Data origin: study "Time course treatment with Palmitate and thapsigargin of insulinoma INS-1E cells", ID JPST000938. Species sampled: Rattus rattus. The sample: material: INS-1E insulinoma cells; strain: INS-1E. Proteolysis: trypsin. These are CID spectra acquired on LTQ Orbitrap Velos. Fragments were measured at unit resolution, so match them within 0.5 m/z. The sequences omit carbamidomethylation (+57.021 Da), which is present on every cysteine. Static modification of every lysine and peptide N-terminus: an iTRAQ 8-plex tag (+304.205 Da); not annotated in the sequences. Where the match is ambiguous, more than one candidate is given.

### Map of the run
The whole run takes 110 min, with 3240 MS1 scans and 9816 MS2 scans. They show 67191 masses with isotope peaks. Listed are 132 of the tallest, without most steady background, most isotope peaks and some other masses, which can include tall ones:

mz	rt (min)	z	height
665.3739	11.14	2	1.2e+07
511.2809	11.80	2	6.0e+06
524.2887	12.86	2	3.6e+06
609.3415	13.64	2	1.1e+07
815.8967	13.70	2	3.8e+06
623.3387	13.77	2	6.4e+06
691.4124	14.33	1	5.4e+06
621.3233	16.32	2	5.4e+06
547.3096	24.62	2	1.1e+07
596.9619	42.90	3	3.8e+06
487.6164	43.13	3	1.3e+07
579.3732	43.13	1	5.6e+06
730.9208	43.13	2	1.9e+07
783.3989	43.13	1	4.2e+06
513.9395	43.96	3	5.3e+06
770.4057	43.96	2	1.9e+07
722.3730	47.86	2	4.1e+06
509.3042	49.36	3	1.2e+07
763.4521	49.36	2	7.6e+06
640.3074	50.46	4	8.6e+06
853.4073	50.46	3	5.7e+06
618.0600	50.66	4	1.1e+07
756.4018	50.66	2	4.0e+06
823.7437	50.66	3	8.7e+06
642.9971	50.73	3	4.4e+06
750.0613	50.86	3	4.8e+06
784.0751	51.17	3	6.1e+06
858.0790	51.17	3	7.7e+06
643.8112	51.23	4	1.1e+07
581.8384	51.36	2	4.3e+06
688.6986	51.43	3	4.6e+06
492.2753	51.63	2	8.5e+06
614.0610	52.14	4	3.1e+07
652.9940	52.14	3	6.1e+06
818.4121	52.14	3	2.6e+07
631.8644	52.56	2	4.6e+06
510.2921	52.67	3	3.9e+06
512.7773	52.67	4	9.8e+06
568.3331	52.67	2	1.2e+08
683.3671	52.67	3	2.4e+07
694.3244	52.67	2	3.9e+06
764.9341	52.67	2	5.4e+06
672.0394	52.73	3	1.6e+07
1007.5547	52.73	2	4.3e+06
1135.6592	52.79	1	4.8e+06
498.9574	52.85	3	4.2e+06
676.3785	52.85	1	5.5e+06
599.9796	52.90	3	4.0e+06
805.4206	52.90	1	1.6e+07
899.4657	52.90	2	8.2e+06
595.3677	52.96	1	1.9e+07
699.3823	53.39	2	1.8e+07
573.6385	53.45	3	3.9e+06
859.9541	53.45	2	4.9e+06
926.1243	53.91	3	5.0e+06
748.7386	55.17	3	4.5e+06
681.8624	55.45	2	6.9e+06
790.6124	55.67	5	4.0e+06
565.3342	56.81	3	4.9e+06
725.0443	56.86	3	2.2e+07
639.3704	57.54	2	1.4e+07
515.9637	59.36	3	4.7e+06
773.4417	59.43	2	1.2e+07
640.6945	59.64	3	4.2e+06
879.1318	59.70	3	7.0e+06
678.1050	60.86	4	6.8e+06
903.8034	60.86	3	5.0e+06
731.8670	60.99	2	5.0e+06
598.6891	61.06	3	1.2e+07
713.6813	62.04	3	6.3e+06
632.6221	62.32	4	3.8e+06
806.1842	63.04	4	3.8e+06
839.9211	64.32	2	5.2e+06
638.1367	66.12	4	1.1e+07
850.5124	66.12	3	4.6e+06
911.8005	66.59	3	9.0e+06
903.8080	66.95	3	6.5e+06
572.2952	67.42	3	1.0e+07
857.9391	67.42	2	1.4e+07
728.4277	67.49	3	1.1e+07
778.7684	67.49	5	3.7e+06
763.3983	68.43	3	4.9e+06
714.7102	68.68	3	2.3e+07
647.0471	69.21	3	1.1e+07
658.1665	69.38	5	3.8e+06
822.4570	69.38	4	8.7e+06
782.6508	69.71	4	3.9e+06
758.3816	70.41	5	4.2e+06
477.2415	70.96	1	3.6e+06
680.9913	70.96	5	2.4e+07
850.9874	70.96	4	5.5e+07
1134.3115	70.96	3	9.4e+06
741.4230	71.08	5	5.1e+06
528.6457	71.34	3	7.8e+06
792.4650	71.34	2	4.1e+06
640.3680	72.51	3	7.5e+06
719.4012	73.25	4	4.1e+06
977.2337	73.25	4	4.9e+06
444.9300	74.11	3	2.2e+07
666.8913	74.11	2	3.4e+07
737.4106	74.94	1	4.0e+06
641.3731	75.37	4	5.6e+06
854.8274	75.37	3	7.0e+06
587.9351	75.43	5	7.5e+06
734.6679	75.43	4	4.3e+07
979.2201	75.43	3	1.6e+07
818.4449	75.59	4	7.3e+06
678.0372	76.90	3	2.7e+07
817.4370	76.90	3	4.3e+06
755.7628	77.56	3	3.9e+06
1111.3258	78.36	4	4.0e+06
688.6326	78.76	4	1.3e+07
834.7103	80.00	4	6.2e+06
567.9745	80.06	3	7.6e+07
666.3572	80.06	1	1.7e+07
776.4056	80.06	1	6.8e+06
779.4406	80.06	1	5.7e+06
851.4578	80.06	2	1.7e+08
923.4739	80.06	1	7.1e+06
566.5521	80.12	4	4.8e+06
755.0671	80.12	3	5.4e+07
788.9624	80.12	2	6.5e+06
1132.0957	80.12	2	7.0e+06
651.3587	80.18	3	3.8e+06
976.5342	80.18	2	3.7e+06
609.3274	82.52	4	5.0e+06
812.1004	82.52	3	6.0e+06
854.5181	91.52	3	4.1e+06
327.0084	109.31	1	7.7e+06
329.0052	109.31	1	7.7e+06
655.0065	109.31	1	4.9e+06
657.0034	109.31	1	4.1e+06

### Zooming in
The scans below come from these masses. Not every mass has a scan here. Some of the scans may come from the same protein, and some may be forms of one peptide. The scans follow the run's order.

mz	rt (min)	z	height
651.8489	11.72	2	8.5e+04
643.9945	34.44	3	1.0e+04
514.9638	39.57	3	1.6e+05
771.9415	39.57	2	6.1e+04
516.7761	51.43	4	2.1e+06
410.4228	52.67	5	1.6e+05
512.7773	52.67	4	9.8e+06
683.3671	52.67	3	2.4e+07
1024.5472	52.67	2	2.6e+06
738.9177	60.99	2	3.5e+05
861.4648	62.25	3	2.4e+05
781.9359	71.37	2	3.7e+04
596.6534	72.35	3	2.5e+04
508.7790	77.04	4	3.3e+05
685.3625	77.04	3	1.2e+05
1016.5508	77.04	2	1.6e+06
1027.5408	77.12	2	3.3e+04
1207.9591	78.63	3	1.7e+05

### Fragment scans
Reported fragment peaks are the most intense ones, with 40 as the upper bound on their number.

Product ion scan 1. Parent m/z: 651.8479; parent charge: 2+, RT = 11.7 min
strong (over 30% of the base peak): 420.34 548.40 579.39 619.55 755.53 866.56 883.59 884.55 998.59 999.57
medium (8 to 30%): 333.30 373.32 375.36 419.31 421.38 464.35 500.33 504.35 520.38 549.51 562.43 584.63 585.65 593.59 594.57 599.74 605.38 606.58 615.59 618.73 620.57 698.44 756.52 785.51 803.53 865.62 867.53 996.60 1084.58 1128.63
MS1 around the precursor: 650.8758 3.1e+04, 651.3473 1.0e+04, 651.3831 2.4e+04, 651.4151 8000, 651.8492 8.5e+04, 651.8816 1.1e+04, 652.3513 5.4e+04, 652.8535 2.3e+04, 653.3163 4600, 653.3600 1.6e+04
Proposed peptide: DQGPTPVER
Reliability: 85%
From: Chromodomain-helicase-DNA-binding protein 6 (Chd6, D3ZA12, Rattus norvegicus)
Ion assignments: 420.34 b1, 883.59 y8, 866.56 y8-NH3, 755.53 y7, 548.40 b2, 884.55 y8 iso1, 500.33 y4, 698.44 y6, 803.53 b5, 1128.63 b8, 605.38 b3, 520.38 a2, 867.53 y8-NH3 iso1, 549.51 b2 iso1, 756.52 y7 iso1, 785.51 b5-H2O, 421.38 b1 iso1

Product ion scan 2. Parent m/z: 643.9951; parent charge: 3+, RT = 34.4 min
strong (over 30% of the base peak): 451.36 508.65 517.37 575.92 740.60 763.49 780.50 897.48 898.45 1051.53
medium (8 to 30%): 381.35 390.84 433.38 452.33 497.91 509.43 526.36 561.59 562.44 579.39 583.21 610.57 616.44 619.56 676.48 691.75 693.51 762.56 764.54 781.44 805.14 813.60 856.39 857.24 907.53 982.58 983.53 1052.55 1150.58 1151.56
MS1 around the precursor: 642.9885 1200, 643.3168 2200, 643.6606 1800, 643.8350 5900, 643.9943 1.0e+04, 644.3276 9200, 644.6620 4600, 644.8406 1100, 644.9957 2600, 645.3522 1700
Proposed peptide: QFIEMVNGTDSEVR isolated at M+1
Reliability: 40%
From: RAN binding protein 9 (Ranbp9, A0A8I5Y176, Rattus norvegicus), if the peptide is right
Ion assignments: 763.49 y7, 693.51 b3, 562.44 b2-H2O, 764.54 y7 iso1, 676.48 b3-NH3, 433.38 b1

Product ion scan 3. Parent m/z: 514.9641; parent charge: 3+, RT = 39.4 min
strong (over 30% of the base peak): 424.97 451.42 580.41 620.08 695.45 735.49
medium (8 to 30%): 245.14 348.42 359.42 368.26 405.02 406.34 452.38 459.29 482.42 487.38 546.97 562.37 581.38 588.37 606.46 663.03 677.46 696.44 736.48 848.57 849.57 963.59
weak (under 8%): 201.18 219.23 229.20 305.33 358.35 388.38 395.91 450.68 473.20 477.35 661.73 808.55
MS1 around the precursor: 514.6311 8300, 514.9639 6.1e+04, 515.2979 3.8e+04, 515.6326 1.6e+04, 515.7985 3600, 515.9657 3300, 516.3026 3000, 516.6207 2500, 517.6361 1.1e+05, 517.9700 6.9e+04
Proposed peptide: TVTEIDEK
Reliability: 99%
From: Proteasome activator complex subunit 3 (Psme3, F7EVD4, Rattus norvegicus)
Ion assignments: 735.49 b4, 451.42 y1, 695.45 y3, 580.41 y2, 424.97 b5++, 848.57 b5, 359.42 b4-H2O++, 736.48 b4 iso1, 696.44 y3 iso1, 487.38 b2-H2O, 405.02 y4++, 546.97 b7++, 677.46 y3-H2O, 482.42 b6++, 606.46 b3, 348.42 y3++, 452.38 y1 iso1, 588.37 b3-H2O, 406.34 b1, 368.26 b4++, 963.59 b6, 581.38 y2 iso1, 849.57 b5 iso1, 562.37 y2-H2O, 808.55 y4, 395.91 y4-H2O++, 477.35 a2

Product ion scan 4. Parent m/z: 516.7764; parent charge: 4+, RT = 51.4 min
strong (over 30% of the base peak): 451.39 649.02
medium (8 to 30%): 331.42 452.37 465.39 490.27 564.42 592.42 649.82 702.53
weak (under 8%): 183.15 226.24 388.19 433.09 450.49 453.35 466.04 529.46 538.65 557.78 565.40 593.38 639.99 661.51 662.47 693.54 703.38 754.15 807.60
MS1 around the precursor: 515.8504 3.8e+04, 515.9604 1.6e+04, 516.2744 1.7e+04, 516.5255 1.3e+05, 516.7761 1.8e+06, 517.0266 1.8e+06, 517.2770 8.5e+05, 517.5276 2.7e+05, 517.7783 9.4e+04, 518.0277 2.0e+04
Proposed peptide: DLEEDH[+15.9949]ACIPIK
Reliability: 65%
From: Elongation factor 2 (Eef2, P05197, Rattus norvegicus), if the peptide is right
Ion assignments: 451.39 y1, 702.53 b9++, 331.42 y3++, 564.42 y2, 452.37 y1 iso1, 661.51 y3, 807.60 b11++, 565.40 y2 iso1

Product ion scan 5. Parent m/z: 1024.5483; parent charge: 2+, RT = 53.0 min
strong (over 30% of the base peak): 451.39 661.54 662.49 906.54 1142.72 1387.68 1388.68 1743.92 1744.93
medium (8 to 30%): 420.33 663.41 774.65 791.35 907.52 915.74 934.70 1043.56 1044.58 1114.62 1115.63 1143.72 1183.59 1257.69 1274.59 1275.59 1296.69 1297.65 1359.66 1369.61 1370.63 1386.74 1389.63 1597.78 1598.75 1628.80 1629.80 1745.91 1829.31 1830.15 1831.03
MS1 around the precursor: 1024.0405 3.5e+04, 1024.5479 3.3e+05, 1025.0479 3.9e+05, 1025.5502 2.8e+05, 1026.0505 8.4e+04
Proposed peptide: DLEEDHACIPIK
Reliability: 99%
From: Elongation factor 2 (Eef2, P05197, Rattus norvegicus)
Ion assignments: 661.54 y3, 906.54 b5, 1387.68 b9, 1142.72 y7, 1388.68 b9 iso1, 451.39 y1, 420.33 b1, 1274.59 b8, 907.52 b5 iso1, 1143.72 y7 iso1, 1114.62 b7, 1597.78 b11, 791.35 b4, 1598.75 b11 iso1, 1043.56 b6, 1257.69 y8, 934.70 y5, 774.65 y4, 1628.80 y11, 1275.59 b8 iso1, 1369.61 b9-H2O, 1629.80 y11 iso1, 1115.63 b7 iso1, 1386.74 y9, 1370.63 b9-H2O iso1, 1044.58 b6 iso1

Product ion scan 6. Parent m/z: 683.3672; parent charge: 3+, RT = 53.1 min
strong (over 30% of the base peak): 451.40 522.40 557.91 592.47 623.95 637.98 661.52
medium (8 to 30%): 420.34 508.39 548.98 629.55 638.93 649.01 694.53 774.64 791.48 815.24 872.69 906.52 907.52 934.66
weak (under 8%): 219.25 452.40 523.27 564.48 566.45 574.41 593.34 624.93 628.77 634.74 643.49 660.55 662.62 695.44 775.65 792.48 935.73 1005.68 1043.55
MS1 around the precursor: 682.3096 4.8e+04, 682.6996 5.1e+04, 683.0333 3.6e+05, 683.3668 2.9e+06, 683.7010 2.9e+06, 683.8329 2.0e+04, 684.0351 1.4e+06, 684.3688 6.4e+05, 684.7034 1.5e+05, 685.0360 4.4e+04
The same neutral mass as scan 5, at another charge and at about the same time. Recurring here: that scan's b1, b4, b5, b6, y1, y3, y4 and y5.
Proposed peptide: DLEEDHACIPIK
Reliability: 99%
From: Elongation factor 2 (Eef2, P05197, Rattus norvegicus)
Ion assignments: 637.98 b8++, 451.40 y1, 661.52 y3, 522.40 b6++, 557.91 b7++, 906.52 b5, 934.66 y5, 629.55 y8++, 420.34 b1, 774.64 y4, 791.48 b4, 907.52 b5 iso1, 548.98 b7-H2O++, 815.24 y11++, 452.40 y1 iso1, 935.73 y5 iso1, 1043.55 b6, 1005.68 y6, 564.48 y2, 792.48 b4 iso1, 775.65 y4 iso1, 662.62 y3 iso1, 643.49 y3-H2O

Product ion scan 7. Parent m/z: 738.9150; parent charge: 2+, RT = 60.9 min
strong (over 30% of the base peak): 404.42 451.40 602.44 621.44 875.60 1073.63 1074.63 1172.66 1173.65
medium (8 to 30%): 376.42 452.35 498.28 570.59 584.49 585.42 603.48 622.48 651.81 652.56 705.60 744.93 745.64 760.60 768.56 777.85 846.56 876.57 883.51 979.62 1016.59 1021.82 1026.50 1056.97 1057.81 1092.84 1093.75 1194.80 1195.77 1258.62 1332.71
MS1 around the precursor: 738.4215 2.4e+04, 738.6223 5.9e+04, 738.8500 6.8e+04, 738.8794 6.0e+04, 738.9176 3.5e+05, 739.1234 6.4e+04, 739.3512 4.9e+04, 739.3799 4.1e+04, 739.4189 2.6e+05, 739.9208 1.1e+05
Proposed peptide: VGGLEDQLSVR
Reliability: 98%
From: Cytokine receptor-like factor 1 (Crlf1, D3ZIV9, Rattus norvegicus)
Ion assignments: 1073.63 y10, 602.44 y5, 875.60 b6, 1074.63 y10 iso1, 404.42 b1, 876.57 b6 iso1, 1016.59 y9, 846.56 y7, 585.42 y5-NH3, 584.49 y5-H2O, 760.60 b5, 376.42 a1

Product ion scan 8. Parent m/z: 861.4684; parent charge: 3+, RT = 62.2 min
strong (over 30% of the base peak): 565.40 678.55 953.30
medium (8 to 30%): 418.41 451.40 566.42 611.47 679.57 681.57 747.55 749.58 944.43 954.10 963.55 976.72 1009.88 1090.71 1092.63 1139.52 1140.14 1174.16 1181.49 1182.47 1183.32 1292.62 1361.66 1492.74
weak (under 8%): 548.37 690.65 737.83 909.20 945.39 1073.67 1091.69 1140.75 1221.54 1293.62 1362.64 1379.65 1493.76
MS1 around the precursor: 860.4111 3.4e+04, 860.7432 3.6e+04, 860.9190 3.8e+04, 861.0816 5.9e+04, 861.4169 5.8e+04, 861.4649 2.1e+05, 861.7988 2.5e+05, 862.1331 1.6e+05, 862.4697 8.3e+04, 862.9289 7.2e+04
Proposed peptide: LSGGQSEEEASINLNAINK
Reliability: 99%
From: Fructose-bisphosphate aldolase A (Aldoa, P05065, Rattus norvegicus)
Ion assignments: 953.30 b16++, 565.40 y2, 678.55 y3, 1090.71 y7, 681.57 y10++ or b11-H2O++, 749.58 y4, 747.55 b5, 451.40 y1, 418.41 b1, 1292.62 b10, 1492.74 b12, 1009.88 b17++, 1092.63 b8, 963.55 b7, 976.72 y6, 611.47 b9++, 679.57 y3 iso1, 566.42 y2 iso1, 1221.54 b9, 1091.69 y7 iso1, 1073.67 y7-NH3, 1493.76 b12 iso1, 1379.65 b11, 1293.62 b10 iso1, 548.37 y2-NH3, 690.65 b11++

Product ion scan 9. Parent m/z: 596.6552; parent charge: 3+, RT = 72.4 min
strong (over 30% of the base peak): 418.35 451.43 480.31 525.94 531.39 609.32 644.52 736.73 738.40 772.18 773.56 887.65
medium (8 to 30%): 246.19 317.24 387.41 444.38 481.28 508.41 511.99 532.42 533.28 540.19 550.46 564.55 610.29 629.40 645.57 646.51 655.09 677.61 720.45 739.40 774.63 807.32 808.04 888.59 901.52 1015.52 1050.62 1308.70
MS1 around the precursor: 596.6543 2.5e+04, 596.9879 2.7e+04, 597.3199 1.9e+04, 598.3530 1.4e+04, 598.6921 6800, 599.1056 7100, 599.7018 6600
Proposed peptide: LLLENYEEYAAR
Reliability: 99%
From: Ubiquitin-conjugating enzyme E2 S (Ube2s, B5DFI8, Rattus norvegicus)
Ion assignments: 525.94 b6++, 738.40 y6, 531.39 b2, 609.32 y5, 644.52 b3, 480.31 y4, 772.18 b10++, 451.43 y7++, 887.65 b5, 773.56 b4, 736.73 b9++, 418.35 b1, 317.24 y3, 739.40 y6 iso1, 655.09 b8++, 508.41 y8++, 888.59 b5 iso1, 901.52 y7, 246.19 y2, 645.57 b3 iso1, 610.29 y5 iso1, 481.28 y4 iso1, 387.41 b4++, 629.40 y10++, 1050.62 b6, 532.42 b2 iso1, 807.32 b11++, 1015.52 y8, 444.38 b5++, 1308.70 b8, 774.63 b4 iso1

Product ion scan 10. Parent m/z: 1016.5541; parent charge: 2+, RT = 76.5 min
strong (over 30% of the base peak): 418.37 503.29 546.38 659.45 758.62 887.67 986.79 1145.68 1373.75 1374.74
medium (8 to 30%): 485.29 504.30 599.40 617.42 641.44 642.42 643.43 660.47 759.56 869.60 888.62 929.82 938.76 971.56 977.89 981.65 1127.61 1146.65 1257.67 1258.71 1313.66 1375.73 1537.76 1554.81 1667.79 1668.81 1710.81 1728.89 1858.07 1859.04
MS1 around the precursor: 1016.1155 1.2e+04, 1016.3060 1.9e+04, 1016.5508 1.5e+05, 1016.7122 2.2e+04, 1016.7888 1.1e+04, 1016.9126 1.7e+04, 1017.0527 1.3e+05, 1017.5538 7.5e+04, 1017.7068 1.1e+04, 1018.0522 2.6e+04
Proposed peptide: IQLVEEELDRAQER
Reliability: 99%
From: Tropomyosin alpha-4 chain (Tpm4, P09495, Rattus norvegicus) (or a close relative)
Ion assignments: 659.45 y5, 1373.75 y11, 1374.74 y11 iso1, 503.29 y4, 887.67 b5, 546.38 b2, 1145.68 y9, 758.62 b4, 418.37 b1, 1859.04 b13 iso1, 642.42 y5-NH3 or b3-NH3, 660.47 y5 iso1, 1858.07 b13, 485.29 y4-H2O, 1146.65 y9 iso1, 888.62 b5 iso1, 929.82 b13++, 1127.61 y9-H2O or b7-H2O, 641.44 y5-H2O or b3-H2O, 1258.71 b8, 1257.67 y10-NH3, 869.60 b5-H2O, 504.30 y4 iso1, 759.56 b4 iso1, 1728.89 b12

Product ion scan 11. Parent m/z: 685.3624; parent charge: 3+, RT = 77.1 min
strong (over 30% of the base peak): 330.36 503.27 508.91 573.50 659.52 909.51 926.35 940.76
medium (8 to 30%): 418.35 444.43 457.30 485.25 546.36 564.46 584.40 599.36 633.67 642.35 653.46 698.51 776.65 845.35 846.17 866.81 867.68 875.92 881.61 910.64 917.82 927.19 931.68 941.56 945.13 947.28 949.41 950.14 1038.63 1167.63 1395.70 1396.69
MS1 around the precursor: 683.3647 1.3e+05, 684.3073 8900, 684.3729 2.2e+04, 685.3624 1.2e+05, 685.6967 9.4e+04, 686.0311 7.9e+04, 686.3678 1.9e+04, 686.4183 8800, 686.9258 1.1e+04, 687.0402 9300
Against scan 10, this peptide measures about 21.97 Da heavier. Shared peaks include scan 10's b1, b2 and y4. Shifted by that mass, divided by the ion's charge: scan 10's b5 to 909.51, b13++ to 940.76.
Proposed peptide: IQLVEEELDRAQER and a sodium ion in place of a proton (+21.982 Da), position not fixed by the fragments
Reliability: 90%
From: Tropomyosin alpha-4 chain (Tpm4, P09495, Rattus norvegicus) (or a close relative)
Ion assignments: 940.76 b13++, 909.51 b5, 330.36 y5++ or b3++, 659.52 b3, 503.27 y4, 508.91 y8++, 573.50 y9++, 1395.70 y11 or b9, 698.51 y11++ or b9++, 1038.63 b6, 444.43 y7++, 931.68 b13-H2O++, 584.40 b7++, 1167.63 b7, 875.92 b12++, 546.36 b2, 642.35 y5-NH3 or b3-NH3, 418.35 b1, 910.64 b5 iso1, 485.25 y4-H2O, 564.46 y9-H2O++, 776.65 b10++

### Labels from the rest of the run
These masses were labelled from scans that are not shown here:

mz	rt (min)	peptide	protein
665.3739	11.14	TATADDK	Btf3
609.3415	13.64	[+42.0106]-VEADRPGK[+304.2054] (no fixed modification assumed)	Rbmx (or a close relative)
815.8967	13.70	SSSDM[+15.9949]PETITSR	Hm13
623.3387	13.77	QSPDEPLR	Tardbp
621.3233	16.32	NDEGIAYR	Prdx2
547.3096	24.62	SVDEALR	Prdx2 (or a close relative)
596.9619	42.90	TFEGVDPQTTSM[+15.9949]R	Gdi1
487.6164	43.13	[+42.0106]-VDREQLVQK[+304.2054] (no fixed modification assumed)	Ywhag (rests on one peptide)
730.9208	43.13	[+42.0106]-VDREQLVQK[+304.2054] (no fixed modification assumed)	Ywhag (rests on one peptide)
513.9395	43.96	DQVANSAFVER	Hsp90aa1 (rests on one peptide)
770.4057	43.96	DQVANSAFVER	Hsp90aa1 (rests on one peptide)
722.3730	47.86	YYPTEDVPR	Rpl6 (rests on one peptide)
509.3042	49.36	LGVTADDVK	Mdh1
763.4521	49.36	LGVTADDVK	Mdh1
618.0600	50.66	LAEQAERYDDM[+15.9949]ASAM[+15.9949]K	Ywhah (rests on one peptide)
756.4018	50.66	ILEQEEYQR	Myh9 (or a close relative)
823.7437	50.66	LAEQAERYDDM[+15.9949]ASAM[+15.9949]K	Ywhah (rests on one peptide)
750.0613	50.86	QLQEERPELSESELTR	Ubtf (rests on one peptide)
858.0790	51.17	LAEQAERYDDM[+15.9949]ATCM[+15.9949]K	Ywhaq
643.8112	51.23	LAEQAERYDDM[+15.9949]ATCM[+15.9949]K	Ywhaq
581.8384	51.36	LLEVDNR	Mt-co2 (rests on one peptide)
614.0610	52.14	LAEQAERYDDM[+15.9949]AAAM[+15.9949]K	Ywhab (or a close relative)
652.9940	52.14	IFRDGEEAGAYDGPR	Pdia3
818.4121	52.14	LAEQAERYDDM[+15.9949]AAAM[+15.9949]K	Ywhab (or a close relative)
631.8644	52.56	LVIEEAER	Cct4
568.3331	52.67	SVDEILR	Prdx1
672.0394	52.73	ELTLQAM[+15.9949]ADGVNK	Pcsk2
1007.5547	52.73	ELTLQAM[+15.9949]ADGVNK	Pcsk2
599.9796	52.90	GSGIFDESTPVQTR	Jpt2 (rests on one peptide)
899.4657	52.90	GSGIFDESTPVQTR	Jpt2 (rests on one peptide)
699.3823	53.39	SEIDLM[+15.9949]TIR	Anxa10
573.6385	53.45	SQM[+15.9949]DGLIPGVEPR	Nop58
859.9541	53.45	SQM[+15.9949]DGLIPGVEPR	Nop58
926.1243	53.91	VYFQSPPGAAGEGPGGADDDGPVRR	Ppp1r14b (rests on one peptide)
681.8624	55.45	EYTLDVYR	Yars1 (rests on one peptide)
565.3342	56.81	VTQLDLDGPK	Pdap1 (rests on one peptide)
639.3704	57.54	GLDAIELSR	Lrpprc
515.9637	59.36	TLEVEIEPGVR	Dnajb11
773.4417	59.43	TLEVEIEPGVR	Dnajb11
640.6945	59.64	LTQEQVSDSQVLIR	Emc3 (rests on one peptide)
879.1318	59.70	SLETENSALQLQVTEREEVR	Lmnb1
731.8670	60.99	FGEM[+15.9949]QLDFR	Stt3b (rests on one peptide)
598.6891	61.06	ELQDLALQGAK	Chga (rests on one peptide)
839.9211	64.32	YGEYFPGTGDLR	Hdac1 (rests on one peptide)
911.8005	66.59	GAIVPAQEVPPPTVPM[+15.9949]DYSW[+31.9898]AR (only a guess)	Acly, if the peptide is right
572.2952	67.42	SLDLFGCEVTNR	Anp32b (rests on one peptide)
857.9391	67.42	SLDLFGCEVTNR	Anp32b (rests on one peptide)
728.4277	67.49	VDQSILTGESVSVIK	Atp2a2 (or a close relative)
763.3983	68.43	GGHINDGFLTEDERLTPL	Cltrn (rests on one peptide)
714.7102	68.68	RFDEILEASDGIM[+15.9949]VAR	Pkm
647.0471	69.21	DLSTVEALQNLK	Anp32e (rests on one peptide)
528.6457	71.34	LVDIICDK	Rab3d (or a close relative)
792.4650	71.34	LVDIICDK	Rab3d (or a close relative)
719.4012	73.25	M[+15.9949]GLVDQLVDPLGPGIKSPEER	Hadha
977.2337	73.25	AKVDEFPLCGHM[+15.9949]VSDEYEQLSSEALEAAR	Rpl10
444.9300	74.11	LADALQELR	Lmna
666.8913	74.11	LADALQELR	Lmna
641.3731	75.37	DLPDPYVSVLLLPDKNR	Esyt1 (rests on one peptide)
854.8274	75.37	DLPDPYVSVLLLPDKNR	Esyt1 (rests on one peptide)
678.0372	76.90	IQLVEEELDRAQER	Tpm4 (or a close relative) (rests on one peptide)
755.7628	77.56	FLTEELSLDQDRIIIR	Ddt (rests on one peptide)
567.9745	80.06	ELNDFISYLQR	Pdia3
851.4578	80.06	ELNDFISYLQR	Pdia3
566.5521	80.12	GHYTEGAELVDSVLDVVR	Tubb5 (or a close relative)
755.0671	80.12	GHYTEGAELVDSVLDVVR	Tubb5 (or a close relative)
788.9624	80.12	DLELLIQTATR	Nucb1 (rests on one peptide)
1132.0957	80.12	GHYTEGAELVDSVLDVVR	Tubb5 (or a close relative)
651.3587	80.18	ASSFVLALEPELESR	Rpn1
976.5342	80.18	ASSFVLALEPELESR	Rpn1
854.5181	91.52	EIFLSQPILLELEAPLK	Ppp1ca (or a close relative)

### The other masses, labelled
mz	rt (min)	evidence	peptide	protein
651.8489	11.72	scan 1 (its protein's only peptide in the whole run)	DQGPTPVER	Chd6 (rests on one peptide)
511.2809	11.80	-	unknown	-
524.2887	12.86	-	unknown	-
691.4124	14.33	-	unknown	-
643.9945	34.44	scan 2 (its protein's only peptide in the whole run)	QFIEMVNGTDSEVR isolated at M+1 (only a guess)	Ranbp9, if the peptide is right (rests on one peptide)
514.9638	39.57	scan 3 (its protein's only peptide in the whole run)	TVTEIDEK	Psme3 (rests on one peptide)
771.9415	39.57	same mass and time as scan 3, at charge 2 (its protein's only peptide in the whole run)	TVTEIDEK	Psme3 (rests on one peptide)
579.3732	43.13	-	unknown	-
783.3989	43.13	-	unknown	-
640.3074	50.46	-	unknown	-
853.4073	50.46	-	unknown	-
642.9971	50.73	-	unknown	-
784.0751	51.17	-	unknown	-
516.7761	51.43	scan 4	DLEEDH[+15.9949]ACIPIK (uncertain)	Eef2, if the peptide is right
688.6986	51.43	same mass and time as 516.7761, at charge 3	DLEEDH[+15.9949]ACIPIK (uncertain)	Eef2, if the peptide is right
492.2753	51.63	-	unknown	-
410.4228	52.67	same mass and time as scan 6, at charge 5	DLEEDHACIPIK	Eef2
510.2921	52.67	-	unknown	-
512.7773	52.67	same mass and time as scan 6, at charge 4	DLEEDHACIPIK	Eef2
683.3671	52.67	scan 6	DLEEDHACIPIK	Eef2
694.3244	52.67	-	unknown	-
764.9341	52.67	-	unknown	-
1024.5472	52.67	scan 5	DLEEDHACIPIK	Eef2
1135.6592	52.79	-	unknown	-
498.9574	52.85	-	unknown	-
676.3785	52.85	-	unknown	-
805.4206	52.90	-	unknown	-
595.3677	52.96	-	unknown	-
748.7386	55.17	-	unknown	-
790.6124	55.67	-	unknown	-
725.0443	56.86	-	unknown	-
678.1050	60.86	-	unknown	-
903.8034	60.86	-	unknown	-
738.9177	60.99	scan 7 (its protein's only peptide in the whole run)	VGGLEDQLSVR	Crlf1 (rests on one peptide)
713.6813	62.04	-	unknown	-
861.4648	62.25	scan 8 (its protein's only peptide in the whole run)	LSGGQSEEEASINLNAINK	Aldoa (rests on one peptide)
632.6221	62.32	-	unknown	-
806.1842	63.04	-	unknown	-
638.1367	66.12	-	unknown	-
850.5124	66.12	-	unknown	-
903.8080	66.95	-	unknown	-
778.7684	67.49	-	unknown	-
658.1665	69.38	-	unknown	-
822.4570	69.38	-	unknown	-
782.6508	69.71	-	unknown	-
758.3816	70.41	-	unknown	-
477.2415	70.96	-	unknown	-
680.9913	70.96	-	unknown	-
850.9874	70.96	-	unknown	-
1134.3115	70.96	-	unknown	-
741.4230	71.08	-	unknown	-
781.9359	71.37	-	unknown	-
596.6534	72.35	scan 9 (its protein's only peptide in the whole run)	LLLENYEEYAAR	Ube2s (rests on one peptide)
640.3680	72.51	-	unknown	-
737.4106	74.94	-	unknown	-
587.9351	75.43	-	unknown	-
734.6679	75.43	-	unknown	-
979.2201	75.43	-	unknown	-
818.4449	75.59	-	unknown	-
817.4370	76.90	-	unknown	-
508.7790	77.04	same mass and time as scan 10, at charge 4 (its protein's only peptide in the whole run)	IQLVEEELDRAQER	Tpm4 (or a close relative) (rests on one peptide)
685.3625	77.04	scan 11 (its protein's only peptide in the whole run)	IQLVEEELDRAQER and a sodium ion in place of a proton (+21.982 Da), position not fixed by the fragments	Tpm4 (or a close relative) (rests on one peptide)
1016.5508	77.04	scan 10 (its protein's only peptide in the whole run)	IQLVEEELDRAQER	Tpm4 (or a close relative) (rests on one peptide)
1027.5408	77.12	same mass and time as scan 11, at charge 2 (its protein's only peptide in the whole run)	IQLVEEELDRAQER with a sodium ion in place of a proton (+21.982 Da); the site is not settled	Tpm4 (or a close relative) (rests on one peptide)
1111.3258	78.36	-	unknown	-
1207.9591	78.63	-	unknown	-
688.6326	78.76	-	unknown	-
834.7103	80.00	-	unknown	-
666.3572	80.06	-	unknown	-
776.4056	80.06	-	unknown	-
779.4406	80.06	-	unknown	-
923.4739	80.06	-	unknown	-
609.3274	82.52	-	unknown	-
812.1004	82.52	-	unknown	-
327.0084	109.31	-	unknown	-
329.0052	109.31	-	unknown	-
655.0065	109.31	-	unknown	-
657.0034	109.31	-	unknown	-